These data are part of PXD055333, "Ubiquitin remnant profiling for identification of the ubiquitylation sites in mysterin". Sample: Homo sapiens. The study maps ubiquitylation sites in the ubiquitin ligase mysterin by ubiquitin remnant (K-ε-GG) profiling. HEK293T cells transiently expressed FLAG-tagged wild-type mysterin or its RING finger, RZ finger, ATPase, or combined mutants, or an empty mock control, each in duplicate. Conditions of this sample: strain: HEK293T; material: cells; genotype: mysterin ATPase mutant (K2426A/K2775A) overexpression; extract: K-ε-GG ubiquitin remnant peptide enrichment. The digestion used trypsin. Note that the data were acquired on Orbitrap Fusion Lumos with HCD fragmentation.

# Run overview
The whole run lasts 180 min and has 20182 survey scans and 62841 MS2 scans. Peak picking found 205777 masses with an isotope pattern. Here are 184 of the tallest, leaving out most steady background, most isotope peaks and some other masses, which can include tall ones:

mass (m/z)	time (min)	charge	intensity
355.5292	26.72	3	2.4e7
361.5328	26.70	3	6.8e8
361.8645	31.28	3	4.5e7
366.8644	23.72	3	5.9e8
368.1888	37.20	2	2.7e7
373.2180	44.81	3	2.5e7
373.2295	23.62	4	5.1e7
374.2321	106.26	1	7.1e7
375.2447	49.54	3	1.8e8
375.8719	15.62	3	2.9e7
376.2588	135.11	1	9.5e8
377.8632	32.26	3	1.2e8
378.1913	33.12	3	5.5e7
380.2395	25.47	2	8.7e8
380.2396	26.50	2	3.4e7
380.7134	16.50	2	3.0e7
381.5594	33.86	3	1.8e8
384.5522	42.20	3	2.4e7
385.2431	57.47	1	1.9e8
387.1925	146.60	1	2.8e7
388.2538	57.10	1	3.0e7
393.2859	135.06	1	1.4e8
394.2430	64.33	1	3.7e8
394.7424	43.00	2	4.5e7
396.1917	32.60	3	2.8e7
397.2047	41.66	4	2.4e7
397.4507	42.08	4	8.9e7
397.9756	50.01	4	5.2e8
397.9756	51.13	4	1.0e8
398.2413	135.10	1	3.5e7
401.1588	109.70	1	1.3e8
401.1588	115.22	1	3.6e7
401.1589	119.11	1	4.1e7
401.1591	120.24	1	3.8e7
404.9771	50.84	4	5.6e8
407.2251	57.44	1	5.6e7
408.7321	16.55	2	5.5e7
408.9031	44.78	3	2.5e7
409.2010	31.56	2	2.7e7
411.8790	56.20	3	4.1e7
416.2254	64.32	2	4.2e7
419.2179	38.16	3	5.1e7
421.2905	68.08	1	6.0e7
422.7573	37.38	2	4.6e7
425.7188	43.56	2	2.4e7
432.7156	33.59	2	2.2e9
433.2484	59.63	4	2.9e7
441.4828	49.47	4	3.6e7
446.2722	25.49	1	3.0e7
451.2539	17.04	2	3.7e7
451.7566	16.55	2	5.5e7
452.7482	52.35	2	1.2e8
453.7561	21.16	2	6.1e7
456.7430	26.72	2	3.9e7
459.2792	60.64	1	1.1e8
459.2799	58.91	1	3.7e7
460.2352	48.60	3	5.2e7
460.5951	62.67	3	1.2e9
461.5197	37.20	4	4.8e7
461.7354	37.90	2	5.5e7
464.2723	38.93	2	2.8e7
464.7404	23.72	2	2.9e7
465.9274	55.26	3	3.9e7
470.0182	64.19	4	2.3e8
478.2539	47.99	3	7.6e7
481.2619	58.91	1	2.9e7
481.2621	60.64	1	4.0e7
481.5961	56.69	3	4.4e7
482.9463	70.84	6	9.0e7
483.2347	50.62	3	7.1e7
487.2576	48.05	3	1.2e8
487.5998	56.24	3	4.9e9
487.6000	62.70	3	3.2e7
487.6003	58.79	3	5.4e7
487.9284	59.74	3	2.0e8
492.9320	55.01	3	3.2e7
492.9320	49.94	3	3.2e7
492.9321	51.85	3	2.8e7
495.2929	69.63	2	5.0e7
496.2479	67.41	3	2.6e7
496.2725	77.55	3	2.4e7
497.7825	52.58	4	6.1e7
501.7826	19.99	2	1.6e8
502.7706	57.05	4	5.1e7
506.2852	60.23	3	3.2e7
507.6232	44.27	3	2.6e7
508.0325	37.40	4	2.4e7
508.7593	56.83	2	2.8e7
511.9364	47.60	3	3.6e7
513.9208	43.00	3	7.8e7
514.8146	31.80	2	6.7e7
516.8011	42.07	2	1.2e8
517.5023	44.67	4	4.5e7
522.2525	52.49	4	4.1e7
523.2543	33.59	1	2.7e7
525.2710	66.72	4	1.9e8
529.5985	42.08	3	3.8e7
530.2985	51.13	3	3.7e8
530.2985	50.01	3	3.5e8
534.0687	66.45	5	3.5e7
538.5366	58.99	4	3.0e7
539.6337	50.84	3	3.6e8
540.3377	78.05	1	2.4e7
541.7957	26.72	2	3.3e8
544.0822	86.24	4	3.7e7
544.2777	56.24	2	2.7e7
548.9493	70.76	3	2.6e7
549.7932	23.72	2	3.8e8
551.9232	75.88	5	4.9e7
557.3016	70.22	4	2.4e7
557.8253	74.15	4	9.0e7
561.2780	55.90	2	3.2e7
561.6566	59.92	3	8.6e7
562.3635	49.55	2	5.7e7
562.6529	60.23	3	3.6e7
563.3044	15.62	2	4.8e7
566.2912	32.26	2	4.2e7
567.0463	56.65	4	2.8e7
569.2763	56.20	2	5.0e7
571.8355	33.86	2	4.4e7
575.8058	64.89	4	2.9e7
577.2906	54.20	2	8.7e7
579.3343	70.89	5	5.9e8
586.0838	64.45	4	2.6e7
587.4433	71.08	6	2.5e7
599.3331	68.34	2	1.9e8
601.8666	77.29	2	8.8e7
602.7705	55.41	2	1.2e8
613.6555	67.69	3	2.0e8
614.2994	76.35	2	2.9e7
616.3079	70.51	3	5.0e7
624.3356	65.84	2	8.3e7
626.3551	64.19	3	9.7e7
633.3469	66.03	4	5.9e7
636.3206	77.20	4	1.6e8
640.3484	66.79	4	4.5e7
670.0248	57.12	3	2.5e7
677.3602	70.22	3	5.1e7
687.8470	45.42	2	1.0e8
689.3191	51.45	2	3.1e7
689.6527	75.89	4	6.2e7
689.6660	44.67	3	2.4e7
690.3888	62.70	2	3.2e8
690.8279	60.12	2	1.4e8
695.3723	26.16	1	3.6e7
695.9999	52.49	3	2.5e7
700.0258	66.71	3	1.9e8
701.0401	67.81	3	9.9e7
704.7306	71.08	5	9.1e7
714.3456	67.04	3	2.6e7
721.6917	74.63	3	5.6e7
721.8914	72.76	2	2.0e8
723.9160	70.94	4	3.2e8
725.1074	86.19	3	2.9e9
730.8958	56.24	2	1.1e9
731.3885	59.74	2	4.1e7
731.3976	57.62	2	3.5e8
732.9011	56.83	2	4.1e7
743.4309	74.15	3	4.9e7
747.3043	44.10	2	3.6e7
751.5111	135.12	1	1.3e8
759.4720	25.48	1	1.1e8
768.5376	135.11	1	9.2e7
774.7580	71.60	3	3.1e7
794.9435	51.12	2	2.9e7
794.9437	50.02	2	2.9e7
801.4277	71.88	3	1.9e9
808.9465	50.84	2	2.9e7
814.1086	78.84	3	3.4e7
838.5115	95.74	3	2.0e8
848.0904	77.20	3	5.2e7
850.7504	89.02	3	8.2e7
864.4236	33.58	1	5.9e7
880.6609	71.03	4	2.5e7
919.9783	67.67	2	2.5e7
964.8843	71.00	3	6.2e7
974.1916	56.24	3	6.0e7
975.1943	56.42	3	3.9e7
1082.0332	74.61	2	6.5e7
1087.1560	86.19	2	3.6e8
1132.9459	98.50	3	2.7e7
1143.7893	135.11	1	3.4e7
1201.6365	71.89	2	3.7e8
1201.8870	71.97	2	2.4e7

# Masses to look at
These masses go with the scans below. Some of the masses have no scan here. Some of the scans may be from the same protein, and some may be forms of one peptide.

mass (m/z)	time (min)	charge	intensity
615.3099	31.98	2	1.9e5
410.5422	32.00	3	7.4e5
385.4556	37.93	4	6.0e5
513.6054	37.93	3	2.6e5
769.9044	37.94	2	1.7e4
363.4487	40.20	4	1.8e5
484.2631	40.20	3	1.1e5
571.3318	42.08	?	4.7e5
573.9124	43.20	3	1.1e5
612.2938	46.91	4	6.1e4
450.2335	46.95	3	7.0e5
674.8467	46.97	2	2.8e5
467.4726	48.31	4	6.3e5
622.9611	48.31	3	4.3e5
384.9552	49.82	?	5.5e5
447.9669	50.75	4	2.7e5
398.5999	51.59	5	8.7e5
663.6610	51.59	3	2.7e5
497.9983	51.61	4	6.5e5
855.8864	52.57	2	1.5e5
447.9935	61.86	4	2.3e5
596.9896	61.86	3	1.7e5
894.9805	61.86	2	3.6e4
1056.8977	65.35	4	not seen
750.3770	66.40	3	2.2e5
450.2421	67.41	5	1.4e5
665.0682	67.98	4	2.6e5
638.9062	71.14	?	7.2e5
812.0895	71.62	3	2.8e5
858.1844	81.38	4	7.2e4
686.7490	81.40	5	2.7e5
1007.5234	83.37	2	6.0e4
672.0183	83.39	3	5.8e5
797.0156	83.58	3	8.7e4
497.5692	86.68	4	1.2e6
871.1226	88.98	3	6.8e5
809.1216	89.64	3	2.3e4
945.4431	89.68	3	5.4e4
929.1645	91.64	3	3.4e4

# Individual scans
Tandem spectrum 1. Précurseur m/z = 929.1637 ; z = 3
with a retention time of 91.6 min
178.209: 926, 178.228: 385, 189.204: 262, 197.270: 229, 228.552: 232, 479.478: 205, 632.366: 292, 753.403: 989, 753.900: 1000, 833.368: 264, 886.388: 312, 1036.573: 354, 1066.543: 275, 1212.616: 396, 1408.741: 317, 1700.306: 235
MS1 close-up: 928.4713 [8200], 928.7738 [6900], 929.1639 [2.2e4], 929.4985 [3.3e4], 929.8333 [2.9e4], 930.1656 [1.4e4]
Proposed peptide: LPQTPLDTGIPFPPVFSTSSAGVK(gg)SK - less likely, 35% or LPQTPLDTGIPFPPVFSTSSAGVKSK(gg) - less likely, 25%
These differ only in where the modification sits.
From: Lysine-specific demethylase 3B (KDM3B, Q7LBC6), if the peptide is right
Ion assignments, taking the likeliest candidate: [(753.900, "y14 2+ isotope"), (753.403, "y14 2+"), (1212.616, "y11"), (1036.573, "b10"), (1408.741, "y13"), (632.366, "y5")]

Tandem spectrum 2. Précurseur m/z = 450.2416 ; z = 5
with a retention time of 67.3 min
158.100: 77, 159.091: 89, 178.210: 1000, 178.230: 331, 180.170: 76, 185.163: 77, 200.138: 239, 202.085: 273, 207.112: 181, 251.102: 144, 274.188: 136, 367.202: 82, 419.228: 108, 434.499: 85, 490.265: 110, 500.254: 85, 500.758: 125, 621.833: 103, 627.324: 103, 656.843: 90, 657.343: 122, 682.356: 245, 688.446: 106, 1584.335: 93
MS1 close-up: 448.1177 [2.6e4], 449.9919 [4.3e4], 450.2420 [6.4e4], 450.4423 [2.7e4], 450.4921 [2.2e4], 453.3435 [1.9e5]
Proposed peptide: no reliable match

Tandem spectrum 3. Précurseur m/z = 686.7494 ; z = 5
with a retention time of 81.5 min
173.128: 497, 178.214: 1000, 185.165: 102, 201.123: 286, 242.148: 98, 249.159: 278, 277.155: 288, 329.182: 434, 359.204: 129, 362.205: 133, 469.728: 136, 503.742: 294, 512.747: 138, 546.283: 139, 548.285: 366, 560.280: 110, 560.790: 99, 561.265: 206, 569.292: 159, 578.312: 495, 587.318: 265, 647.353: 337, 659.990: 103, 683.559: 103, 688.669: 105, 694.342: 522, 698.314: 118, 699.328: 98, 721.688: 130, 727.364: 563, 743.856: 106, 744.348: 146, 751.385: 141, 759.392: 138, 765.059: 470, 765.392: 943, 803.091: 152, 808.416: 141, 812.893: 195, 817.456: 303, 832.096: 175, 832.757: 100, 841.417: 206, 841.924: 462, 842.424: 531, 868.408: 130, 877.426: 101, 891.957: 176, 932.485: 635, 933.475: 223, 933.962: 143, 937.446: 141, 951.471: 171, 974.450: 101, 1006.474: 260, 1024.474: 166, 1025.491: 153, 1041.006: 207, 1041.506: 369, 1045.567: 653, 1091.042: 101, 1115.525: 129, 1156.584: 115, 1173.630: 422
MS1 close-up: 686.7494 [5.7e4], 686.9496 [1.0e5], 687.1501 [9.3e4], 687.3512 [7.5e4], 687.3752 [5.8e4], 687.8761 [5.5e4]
Proposed peptide: HK(gg)LGGGSGESILVSQLQHGLTLEFEHSDSPR - highly likely, 90%
From: Integrator complex subunit 2 (INTS2, Q9H0H0)
Ion assignments: [(765.392, "y20 3+ isotope"), (727.364, "y19 3+"), (694.342, "y18 3+"), (765.059, "y20 3+"), (329.182, "int. SQL"), (1041.506, "y18 2+ isotope"), (503.742, "b10-H2O 2+"), (1006.474, "b10-H2O"), (933.475, "y16 2+"), (1041.006, "y18 2+"), (561.265, "y5"), (812.893, "y14 2+"), (1024.474, "b10"), (569.292, "b11 2+"), (744.348, "y13 2+"), (751.385, "b7"), (937.446, "b9"), (808.416, "b8"), (512.747, "b10 2+"), (868.408, "y15-NH3 2+"), (359.204, "y3"), (698.314, "y6"), (560.280, "b11-H2O 2+"), (974.450, "y8")]

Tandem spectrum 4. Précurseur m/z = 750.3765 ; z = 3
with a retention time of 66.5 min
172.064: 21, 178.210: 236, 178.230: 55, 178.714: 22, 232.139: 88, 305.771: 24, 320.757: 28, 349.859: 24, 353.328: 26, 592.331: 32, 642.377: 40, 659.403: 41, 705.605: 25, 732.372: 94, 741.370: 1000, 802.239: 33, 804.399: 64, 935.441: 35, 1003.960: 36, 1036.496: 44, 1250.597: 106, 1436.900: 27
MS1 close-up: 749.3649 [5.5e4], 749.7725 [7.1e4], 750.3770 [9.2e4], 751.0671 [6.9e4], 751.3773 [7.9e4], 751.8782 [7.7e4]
Proposed peptide: IQYTVYDRAENKGTC(cam)KFR - about even, 60%
From: Sushi repeat-containing protein SRPX (SRPX, P78539), if the peptide is right
Ion assignments: [(741.370, "b12 2+"), (732.372, "b12-H2O 2+")]

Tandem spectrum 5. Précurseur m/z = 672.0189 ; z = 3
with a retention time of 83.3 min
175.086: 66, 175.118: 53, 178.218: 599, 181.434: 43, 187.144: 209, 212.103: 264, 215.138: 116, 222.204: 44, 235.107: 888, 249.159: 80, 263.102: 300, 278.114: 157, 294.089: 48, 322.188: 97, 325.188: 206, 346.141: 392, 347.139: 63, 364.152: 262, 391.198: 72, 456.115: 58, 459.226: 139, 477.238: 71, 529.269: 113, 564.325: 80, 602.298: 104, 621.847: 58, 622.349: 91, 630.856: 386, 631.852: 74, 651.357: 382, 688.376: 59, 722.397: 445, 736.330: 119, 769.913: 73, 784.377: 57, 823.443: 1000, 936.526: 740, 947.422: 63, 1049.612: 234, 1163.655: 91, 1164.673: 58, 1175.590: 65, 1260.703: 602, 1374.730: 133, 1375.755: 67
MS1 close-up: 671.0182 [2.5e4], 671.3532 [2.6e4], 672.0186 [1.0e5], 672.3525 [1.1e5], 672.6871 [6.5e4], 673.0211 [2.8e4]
Proposed peptide: DFTIYNPNLLTASK(gg)FR - almost certain, 99%
From: Vang-like protein 1 (VANGL1, Q8TAA9)
Ion assignments: [(823.443, "y6"), (235.107, "a2"), (936.526, "y7"), (1260.703, "y10"), (722.397, "y5"), (346.141, "b3-H2O"), (630.856, "y10 2+"), (651.357, "y4"), (263.102, "b2"), (212.103, "int. NP"), (364.152, "b3"), (1049.612, "y8"), (187.144, "int. TI-CO"), (325.188, "int. PNL"), (278.114, "int. YN"), (459.226, "b4-H2O"), (736.330, "b6-H2O"), (215.138, "int. TI"), (322.188, "y2"), (622.349, "y10-NH3 2+"), (1163.655, "y9"), (564.325, "y3"), (391.198, "int. IYN"), (477.238, "b4"), (947.422, "b8-H2O"), (621.847, "y10-H2O 2+"), (175.118, "y1")]

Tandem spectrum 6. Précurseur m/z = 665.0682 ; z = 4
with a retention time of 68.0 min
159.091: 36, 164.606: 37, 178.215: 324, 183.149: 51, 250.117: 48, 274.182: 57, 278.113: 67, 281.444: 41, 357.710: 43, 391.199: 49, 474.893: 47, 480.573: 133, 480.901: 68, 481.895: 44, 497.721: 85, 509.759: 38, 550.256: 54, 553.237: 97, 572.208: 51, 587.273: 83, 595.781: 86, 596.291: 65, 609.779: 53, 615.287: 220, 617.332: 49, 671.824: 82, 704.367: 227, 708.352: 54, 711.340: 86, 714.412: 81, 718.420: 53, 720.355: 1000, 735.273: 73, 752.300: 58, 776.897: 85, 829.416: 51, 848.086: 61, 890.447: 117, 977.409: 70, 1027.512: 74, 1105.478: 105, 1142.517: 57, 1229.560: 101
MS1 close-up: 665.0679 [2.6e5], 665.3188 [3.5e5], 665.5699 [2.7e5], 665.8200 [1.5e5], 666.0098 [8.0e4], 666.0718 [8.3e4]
Proposed peptide: no reliable match

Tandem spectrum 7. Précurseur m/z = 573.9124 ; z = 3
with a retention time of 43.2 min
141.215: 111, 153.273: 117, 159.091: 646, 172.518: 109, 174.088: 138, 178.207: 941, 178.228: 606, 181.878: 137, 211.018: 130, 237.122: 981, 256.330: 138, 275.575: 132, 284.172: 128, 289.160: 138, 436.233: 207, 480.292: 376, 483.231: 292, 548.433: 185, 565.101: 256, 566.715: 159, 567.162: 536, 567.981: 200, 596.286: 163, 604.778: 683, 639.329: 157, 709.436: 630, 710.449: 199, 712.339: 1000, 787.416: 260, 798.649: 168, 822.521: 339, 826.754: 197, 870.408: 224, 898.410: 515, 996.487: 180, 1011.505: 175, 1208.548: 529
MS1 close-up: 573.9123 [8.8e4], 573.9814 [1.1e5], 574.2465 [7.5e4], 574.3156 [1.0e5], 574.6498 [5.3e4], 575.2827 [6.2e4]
Proposed peptide: TYSC(cam)PDC(cam)GK(gg)TFNR - highly likely, 90%
From: Zinc finger protein 768 (ZNF768, Q9H5H4)
Ion assignments: [(237.122, "a2"), (604.778, "y9 2+"), (1208.548, "y9"), (436.233, "y3"), (996.487, "y7"), (289.160, "y2")]
Probable co-eluting peptide: RNPDTQWITKPVHK [z=3] - y2 284.172, y4 480.292, b4 483.231, y6 709.436, b6 712.339, y7 822.521, b8 1011.505

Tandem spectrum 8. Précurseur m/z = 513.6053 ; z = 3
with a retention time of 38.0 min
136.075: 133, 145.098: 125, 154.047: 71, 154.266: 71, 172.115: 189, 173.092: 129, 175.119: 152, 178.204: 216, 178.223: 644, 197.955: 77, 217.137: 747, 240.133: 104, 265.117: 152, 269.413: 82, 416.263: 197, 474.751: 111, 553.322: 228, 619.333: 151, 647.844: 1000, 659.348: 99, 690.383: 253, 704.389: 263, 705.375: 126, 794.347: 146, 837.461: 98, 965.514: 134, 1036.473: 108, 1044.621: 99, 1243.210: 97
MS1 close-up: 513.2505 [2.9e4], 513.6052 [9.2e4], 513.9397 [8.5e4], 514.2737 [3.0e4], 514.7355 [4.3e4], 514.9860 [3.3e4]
Proposed peptide: MISK(gg)QFHHQLR - almost certain, 99%
From: Eukaryotic translation initiation factor 3 subunit C-like protein (EIF3CL, B5ME19) (or a close relative)
Ion assignments: [(647.844, "y9 2+"), (217.137, "a2"), (704.389, "y10 2+"), (690.383, "y5"), (553.322, "y4"), (416.263, "y3"), (175.119, "y1"), (965.514, "y7"), (474.751, "y7-NH3 2+"), (837.461, "y6")]

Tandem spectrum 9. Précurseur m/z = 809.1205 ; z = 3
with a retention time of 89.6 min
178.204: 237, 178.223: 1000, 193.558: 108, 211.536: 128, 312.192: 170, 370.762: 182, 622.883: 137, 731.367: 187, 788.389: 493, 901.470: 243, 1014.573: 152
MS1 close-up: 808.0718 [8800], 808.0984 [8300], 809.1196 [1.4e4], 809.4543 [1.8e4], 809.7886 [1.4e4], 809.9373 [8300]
Proposed peptide: VSPLTPK(gg)LFNSLLLGPTASNNK - about even, 60%
From: Lysine-specific demethylase 3B (KDM3B, Q7LBC6), if the peptide is right
Ion assignments: [(788.389, "y8"), (901.470, "y9"), (731.367, "y7"), (312.192, "int. PLT"), (1014.573, "y10")]

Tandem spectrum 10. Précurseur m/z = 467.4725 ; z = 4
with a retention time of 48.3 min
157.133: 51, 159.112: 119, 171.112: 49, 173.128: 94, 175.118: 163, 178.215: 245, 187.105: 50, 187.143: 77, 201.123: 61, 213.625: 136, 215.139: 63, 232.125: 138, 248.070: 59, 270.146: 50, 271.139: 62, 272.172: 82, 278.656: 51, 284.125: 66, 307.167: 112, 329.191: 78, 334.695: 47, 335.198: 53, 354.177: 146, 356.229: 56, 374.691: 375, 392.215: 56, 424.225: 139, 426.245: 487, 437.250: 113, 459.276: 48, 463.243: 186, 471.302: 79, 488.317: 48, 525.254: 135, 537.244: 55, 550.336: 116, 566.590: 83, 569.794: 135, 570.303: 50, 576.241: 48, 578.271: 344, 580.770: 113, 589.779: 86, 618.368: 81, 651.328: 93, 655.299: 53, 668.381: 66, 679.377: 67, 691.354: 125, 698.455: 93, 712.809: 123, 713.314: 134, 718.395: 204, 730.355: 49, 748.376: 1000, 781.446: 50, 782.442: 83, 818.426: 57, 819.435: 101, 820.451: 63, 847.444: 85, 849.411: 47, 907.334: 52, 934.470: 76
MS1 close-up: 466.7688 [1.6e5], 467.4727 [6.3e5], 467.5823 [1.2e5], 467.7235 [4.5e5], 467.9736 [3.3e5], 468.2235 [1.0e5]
Proposed peptide: ISK(gg)DMEDSVGLDC(cam)KR - almost certain, 99%
From: Vang-like protein 1 (VANGL1, Q8TAA9)
Ion assignments: [(748.376, "y6"), (374.691, "y6 2+"), (578.271, "y4"), (463.243, "y3"), (175.118, "y1"), (424.225, "y7 2+"), (232.125, "y3 2+"), (525.254, "y9 2+"), (713.314, "y12 2+ isotope"), (691.354, "y5"), (712.809, "y12 2+"), (159.112, "int. SV-CO"), (580.770, "y10-H2O 2+"), (173.128, "a2"), (589.779, "y10 2+"), (847.444, "y7"), (934.470, "y8"), (201.123, "b2"), (655.299, "y11 2+"), (187.105, "int. SV"), (171.112, "int. GL"), (576.241, "int. SK(gg)DM")]

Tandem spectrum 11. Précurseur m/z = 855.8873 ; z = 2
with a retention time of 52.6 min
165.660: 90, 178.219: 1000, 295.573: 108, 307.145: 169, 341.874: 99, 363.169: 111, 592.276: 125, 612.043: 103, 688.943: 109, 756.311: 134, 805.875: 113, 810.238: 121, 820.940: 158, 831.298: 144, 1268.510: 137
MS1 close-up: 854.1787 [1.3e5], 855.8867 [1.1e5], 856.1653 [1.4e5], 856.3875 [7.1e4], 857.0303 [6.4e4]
Proposed peptide: ISK(gg)DMEDSVGLDC(cam)K - about even, 60%
From: Vang-like protein 1 (VANGL1, Q8TAA9), if the peptide is right
Ion assignments: [(307.145, "y2"), (1268.510, "y11"), (592.276, "y5")]

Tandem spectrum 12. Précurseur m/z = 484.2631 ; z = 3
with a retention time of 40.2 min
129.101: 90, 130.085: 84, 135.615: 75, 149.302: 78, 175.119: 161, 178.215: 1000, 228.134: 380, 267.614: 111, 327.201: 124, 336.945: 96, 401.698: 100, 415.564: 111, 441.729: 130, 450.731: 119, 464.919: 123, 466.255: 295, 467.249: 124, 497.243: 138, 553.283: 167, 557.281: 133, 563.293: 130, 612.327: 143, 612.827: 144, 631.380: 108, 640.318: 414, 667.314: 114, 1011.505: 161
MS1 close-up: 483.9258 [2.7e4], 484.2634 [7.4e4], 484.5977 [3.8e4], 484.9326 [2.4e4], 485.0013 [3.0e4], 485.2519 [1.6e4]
Proposed peptide: LNVLEK(gg)SSPGHR - almost certain, 99%
From: Elongation factor 1-delta (EEF1D, P29692)
Ion assignments: [(640.318, "y6"), (228.134, "b2"), (466.255, "y4"), (553.283, "y5"), (175.119, "y1"), (612.827, "y10 2+ isotope"), (612.327, "y10 2+"), (497.243, "y8-H2O 2+"), (441.729, "y7 2+"), (327.201, "b3")]

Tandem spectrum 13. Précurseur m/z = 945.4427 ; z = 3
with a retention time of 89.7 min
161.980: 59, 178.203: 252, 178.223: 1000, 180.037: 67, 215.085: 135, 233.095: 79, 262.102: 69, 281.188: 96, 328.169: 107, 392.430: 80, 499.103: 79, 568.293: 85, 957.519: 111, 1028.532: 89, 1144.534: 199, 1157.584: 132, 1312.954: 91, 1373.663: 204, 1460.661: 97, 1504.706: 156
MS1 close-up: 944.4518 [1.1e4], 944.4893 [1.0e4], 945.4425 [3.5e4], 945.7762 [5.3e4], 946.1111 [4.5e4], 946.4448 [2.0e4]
Proposed peptide: MTLSNPSELDELMSEEAYEK(gg)YIK - highly likely, 90%
From: Glycine cleavage system H protein, mitochondrial (GCSH, P23434)
Ion assignments: [(1373.663, "y10"), (1144.534, "y18 2+"), (1504.706, "y11"), (215.085, "b2-H2O"), (1157.584, "y8"), (957.519, "y6"), (328.169, "b3-H2O"), (1028.532, "y7"), (233.095, "b2")]

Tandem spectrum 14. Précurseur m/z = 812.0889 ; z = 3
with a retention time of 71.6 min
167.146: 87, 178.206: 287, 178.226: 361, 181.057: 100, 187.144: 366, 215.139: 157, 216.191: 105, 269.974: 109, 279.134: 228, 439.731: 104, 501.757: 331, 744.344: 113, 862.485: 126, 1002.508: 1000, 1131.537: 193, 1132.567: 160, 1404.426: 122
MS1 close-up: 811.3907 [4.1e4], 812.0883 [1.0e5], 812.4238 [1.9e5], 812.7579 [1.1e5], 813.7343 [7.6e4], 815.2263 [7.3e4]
Proposed peptide: none found

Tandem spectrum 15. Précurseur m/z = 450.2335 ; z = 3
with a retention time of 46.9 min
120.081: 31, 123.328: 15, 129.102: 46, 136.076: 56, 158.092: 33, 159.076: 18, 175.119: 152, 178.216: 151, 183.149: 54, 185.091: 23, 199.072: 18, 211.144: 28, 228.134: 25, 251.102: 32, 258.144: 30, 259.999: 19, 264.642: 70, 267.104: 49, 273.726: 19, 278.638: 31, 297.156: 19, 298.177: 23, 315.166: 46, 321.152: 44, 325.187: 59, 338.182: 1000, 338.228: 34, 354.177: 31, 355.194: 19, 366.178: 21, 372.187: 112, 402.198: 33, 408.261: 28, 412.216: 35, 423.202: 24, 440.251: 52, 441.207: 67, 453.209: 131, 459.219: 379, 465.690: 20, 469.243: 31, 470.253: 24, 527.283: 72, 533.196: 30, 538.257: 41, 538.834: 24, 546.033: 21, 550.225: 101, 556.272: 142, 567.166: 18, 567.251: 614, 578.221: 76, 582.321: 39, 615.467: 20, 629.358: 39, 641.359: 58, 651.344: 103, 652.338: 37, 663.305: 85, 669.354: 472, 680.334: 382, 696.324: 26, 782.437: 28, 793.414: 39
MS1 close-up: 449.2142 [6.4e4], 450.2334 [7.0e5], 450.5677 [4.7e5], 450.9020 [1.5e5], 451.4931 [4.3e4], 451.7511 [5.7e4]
Proposed peptide: K(gg)ESPLLNDYR - almost certain, 99%
From: Retrotransposon Gag-like protein 8C (RTL8C, A6ZKI3) (or a close relative)
Ion assignments: [(338.182, "y2"), (567.251, "y4"), (669.354, "b5"), (680.334, "y5"), (459.219, "b3"), (175.119, "y1"), (556.272, "b4"), (453.209, "y3"), (372.187, "b2"), (651.344, "b5-H2O"), (550.225, "y4-NH3"), (663.305, "y5-NH3"), (441.207, "b3-H2O"), (641.359, "a5"), (136.076, "Imm-Y"), (183.149, "int. PL-CO"), (321.152, "y2-NH3"), (538.257, "b4-H2O"), (793.414, "y6"), (158.092, "y1-NH3"), (354.177, "b2-H2O"), (278.638, "b4 2+"), (211.144, "int. PL"), (782.437, "b6"), (228.134, "int. LN"), (298.177, "int. SPL"), (185.091, "int. SP")]

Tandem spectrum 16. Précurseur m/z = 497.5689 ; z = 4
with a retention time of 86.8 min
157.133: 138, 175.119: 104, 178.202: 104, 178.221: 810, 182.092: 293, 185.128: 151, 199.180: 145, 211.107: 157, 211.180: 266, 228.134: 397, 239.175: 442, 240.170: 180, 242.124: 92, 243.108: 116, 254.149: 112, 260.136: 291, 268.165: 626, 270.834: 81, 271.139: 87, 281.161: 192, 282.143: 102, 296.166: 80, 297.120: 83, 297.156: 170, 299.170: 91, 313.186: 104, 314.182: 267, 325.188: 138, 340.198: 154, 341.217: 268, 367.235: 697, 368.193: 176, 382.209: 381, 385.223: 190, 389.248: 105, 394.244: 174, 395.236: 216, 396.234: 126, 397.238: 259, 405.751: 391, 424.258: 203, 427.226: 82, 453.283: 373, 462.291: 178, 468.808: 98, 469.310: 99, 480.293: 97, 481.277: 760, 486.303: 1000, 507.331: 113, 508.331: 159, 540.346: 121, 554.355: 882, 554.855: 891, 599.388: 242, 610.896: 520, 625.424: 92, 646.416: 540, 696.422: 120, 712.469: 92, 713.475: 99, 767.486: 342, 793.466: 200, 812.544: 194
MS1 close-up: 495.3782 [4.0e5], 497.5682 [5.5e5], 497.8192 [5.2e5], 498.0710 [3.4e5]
Proposed peptide: VQLIK(gg)ALLALPIRPATR - almost certain, 99%
From: Retrotransposon Gag-like protein 8C (RTL8C, A6ZKI3)
Ion assignments: [(554.855, "y10 2+ isotope"), (554.355, "y10 2+"), (646.416, "y12 2+"), (610.896, "y11 2+"), (228.134, "b2"), (405.751, "y7 2+"), (453.283, "y8-H2O 2+"), (767.486, "b6"), (341.217, "b3"), (397.238, "y7-NH3 2+"), (793.466, "y7-NH3"), (462.291, "y8 2+"), (211.107, "b2-NH3"), (540.346, "int. LIK(gg)A"), (696.422, "y6-NH3"), (175.119, "y1"), (469.310, "int. LIK(gg)"), (427.226, "y4-NH3"), (270.834, "y7 3+")]

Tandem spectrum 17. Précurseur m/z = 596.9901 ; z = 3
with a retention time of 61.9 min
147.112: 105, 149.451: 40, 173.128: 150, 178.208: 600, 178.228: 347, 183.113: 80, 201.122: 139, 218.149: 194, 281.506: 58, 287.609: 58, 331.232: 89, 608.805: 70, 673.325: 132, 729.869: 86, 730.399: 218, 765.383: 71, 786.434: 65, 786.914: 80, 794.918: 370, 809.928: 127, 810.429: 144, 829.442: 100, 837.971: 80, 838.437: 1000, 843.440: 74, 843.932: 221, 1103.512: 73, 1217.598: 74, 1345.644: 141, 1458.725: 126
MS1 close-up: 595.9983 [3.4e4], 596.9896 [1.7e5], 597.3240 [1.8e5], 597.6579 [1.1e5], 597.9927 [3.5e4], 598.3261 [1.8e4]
Proposed peptide: LSEK(gg)DRMELLEIAK - almost certain, 99%
From: Arginine/serine-rich protein 1 (RSRP1, Q9BUV0)
Ion assignments: [(838.437, "y13 2+"), (794.918, "y12 2+"), (730.399, "y11 2+"), (218.149, "y2"), (173.128, "a2"), (201.122, "b2"), (1458.725, "b11"), (147.112, "y1"), (829.442, "y13-H2O 2+"), (331.232, "y3"), (729.869, "b11 2+"), (183.113, "b2-H2O"), (843.440, "b6"), (1103.512, "b8"), (608.805, "b9 2+")]

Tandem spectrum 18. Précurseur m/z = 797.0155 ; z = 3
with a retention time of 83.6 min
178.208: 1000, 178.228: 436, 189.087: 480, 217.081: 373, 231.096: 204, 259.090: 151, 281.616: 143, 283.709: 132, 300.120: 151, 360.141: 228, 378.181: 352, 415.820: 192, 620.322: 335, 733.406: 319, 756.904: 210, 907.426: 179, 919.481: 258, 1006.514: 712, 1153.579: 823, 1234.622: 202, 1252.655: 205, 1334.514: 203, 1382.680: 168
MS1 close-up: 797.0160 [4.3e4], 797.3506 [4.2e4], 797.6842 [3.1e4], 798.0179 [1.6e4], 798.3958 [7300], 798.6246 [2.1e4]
Proposed peptide: SETEEMGDEEVFSWLK(gg)C(cam)AK - almost certain, 99%
From: Lysine-specific demethylase 3B (KDM3B, Q7LBC6)
Ion assignments: [(1153.579, "y8"), (1006.514, "y7"), (189.087, "a2"), (217.081, "b2"), (378.181, "y3"), (620.322, "y4"), (733.406, "y5"), (919.481, "y6"), (360.141, "int. ETE"), (1252.655, "y9"), (231.096, "int. ET"), (1234.622, "y9-H2O"), (907.426, "y14 2+"), (259.090, "int. EE"), (300.120, "b3-H2O")]

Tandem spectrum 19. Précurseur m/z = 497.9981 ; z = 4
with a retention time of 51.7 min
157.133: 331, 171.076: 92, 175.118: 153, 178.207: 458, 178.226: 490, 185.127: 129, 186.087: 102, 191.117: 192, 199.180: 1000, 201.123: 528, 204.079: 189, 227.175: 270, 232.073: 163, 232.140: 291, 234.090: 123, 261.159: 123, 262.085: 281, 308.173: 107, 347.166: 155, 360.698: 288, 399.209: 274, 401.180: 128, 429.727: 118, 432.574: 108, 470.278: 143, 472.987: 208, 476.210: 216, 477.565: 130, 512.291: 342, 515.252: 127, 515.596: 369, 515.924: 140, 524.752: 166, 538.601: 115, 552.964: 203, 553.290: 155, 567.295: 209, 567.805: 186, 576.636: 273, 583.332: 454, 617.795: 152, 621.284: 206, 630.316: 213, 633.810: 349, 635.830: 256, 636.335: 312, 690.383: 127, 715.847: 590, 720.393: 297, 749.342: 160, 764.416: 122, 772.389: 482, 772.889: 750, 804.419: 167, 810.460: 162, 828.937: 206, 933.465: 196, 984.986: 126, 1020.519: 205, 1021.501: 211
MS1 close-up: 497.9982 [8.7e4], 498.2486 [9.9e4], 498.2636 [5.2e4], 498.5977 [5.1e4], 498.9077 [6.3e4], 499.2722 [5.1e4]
Proposed peptide: TC(cam)AILC(cam)HIYHHALHSR - almost certain, 99%
From: Eukaryotic translation initiation factor 3 subunit C-like protein (EIF3CL, B5ME19) (or a close relative)
Ion assignments: [(772.889, "y12 2+ isotope"), (715.847, "y11 2+"), (772.389, "y12 2+"), (583.332, "y5"), (512.291, "y4"), (636.335, "y10 2+ isotope"), (720.393, "y6"), (360.698, "y6 2+"), (262.085, "b2"), (399.209, "y3"), (576.636, "y14 3+"), (635.830, "y10 2+"), (567.295, "y9 2+"), (828.937, "y13 2+"), (1020.519, "y8"), (552.964, "y13 3+"), (175.118, "y1"), (477.565, "y11 3+"), (515.252, "y12 3+"), (234.090, "a2")]

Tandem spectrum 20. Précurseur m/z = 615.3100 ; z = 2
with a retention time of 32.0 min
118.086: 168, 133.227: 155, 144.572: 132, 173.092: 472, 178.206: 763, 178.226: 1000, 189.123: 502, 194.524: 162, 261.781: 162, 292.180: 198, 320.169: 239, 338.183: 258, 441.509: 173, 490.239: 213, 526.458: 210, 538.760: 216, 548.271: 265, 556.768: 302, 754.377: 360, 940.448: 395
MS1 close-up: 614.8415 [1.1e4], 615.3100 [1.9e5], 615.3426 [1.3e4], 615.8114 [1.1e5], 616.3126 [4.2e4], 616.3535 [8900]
Proposed peptide: LSHSSK(gg)GETAV - almost certain, 99%
From: Frizzled-7 (FZD7, O75084)
Ion assignments: [(189.123, "y2"), (940.448, "b8"), (754.377, "b6"), (556.768, "b10 2+"), (338.183, "b3"), (320.169, "b3-H2O"), (118.086, "y1")]

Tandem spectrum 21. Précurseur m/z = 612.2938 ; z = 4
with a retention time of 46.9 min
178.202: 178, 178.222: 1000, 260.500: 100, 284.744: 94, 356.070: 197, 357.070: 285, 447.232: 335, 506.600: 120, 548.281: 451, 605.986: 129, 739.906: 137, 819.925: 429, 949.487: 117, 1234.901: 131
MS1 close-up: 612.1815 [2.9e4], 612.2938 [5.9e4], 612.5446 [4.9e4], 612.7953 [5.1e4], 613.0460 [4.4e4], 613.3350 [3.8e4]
Proposed peptide: HM(ox)AGLK(gg)VYNVDGPSNNATGQSR - about even, 60%
From: Vang-like protein 1 (VANGL1, Q8TAA9), if the peptide is right
Ion assignments: [(548.281, "y5"), (447.232, "y4")]

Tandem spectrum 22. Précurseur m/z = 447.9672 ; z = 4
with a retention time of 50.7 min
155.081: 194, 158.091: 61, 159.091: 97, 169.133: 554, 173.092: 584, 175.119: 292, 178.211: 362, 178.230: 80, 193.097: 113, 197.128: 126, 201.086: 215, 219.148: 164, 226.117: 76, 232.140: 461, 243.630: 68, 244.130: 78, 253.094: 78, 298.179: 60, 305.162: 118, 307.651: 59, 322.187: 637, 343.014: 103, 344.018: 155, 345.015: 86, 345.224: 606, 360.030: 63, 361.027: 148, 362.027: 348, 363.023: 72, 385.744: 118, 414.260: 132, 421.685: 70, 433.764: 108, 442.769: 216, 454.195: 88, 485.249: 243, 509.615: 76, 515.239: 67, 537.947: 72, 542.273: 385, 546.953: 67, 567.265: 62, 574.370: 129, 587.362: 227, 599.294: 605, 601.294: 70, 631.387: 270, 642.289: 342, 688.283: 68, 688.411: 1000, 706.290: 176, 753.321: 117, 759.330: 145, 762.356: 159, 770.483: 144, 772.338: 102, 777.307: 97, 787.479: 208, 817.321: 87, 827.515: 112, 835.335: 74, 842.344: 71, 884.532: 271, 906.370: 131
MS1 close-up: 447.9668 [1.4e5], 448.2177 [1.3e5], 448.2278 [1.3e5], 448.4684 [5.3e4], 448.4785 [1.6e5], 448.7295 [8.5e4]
Proposed peptide: VFDHK(gg)QGTYGGYFR - highly likely, 90%
From: Eukaryotic translation initiation factor 3 subunit C-like protein (EIF3CL, B5ME19) (or a close relative)
Ion assignments: [(322.187, "y2"), (599.294, "y5"), (542.273, "y4"), (175.119, "y1"), (485.249, "y3"), (219.148, "a2"), (762.356, "y6"), (305.162, "y2-NH3"), (158.091, "y1-NH3")]

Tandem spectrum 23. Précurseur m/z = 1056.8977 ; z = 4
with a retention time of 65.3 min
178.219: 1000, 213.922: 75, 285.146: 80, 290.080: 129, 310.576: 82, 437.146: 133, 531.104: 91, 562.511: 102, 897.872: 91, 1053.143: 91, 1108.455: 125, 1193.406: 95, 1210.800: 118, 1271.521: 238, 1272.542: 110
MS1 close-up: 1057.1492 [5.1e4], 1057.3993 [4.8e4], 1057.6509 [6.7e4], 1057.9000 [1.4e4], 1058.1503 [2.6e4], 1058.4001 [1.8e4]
Proposed peptide: C(cam)EFC(cam)GC(cam)DFSGEAYESHEGMC(cam)PQESVYC(cam)ENK(gg)C(cam)GAR - about even, 60%
From: TNF receptor-associated factor 4 (TRAF4, Q9BUZ4), if the peptide is right
Ion assignments: [(1271.521, "y9"), (437.146, "b3"), (290.080, "b2"), (1108.455, "y8"), (897.872, "y14-NH3 2+")]

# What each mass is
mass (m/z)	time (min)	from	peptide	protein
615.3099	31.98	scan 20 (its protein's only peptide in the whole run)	LSHSSK(gg)GETAV	FZD7 (rests on one peptide)
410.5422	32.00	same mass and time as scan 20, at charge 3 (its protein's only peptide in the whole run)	LSHSSK(gg)GETAV	FZD7 (rests on one peptide)
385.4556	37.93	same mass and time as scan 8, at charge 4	MISK(gg)QFHHQLR	EIF3CL (or a close relative)
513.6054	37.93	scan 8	MISK(gg)QFHHQLR	EIF3CL (or a close relative)
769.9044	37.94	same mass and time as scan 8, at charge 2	MISK(gg)QFHHQLR	EIF3CL (or a close relative)
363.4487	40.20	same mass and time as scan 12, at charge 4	LNVLEK(gg)SSPGHR	EEF1D
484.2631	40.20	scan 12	LNVLEK(gg)SSPGHR	EEF1D
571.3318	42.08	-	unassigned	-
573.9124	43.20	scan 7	TYSC(cam)PDC(cam)GK(gg)TFNR	ZNF768
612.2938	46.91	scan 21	HM(ox)AGLK(gg)VYNVDGPSNNATGQSR (uncertain)	VANGL1, if the peptide is right
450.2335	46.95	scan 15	K(gg)ESPLLNDYR	RTL8C (or a close relative)
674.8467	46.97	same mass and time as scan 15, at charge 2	K(gg)ESPLLNDYR	RTL8C (or a close relative)
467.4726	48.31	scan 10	ISK(gg)DMEDSVGLDC(cam)KR	VANGL1
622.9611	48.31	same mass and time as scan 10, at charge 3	ISK(gg)DMEDSVGLDC(cam)KR	VANGL1
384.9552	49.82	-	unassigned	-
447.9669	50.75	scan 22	VFDHK(gg)QGTYGGYFR	EIF3CL (or a close relative)
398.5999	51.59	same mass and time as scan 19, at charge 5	TC(cam)AILC(cam)HIYHHALHSR	EIF3CL (or a close relative)
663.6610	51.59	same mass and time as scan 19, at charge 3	TC(cam)AILC(cam)HIYHHALHSR	EIF3CL (or a close relative)
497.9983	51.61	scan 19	TC(cam)AILC(cam)HIYHHALHSR	EIF3CL (or a close relative)
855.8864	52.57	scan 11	ISK(gg)DMEDSVGLDC(cam)K (uncertain)	VANGL1, if the peptide is right
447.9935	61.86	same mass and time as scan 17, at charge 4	LSEK(gg)DRMELLEIAK	RSRP1
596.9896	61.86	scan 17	LSEK(gg)DRMELLEIAK	RSRP1
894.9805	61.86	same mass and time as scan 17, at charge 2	LSEK(gg)DRMELLEIAK	RSRP1
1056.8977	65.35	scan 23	C(cam)EFC(cam)GC(cam)DFSGEAYESHEGMC(cam)PQESVYC(cam)ENK(gg)C(cam)GAR (uncertain)	TRAF4, if the peptide is right
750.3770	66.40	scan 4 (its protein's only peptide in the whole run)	IQYTVYDRAENKGTC(cam)KFR (uncertain)	SRPX, if the peptide is right (rests on one peptide)
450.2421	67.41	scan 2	unassigned	-
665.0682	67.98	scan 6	unassigned	-
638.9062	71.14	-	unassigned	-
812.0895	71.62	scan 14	unassigned	-
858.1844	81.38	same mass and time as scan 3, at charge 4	HK(gg)LGGGSGESILVSQLQHGLTLEFEHSDSPR	INTS2
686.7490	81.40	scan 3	HK(gg)LGGGSGESILVSQLQHGLTLEFEHSDSPR	INTS2
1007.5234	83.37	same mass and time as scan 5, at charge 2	DFTIYNPNLLTASK(gg)FR	VANGL1
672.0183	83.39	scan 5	DFTIYNPNLLTASK(gg)FR	VANGL1
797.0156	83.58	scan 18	SETEEMGDEEVFSWLK(gg)C(cam)AK	KDM3B
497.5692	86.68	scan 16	VQLIK(gg)ALLALPIRPATR	RTL8C
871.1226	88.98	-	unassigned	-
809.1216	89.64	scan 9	VSPLTPK(gg)LFNSLLLGPTASNNK (uncertain)	KDM3B, if the peptide is right
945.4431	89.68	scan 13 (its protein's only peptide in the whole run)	MTLSNPSELDELMSEEAYEK(gg)YIK	GCSH (rests on one peptide)
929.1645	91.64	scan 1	LPQTPLDTGIPFPPVFSTSSAGVK(gg)SK (only a guess)	KDM3B, if the peptide is right

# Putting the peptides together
- Scans 5 and 10: 2 peptides of Vang-like protein 1 (VANGL1, Q8TAA9). These scans cover residues 95-109 and 286-301 of its 524 residues. Scans 11 and 21 may belong here too.
- Scans 8, 19 and 22: 3 peptides of Eukaryotic translation initiation factor 3 subunit C-like protein (EIF3CL, B5ME19). These scans cover residues 567-582, 710-720 and 874-887 of its 914 residues. Each could also come from a close relative.
- Scans 15 and 16: 2 peptides of Retrotransposon Gag-like protein 8C (RTL8C, A6ZKI3). These scans cover residues 5-21 and 86-95 of its 113 residues. 1 of the peptides could also come from a close relative.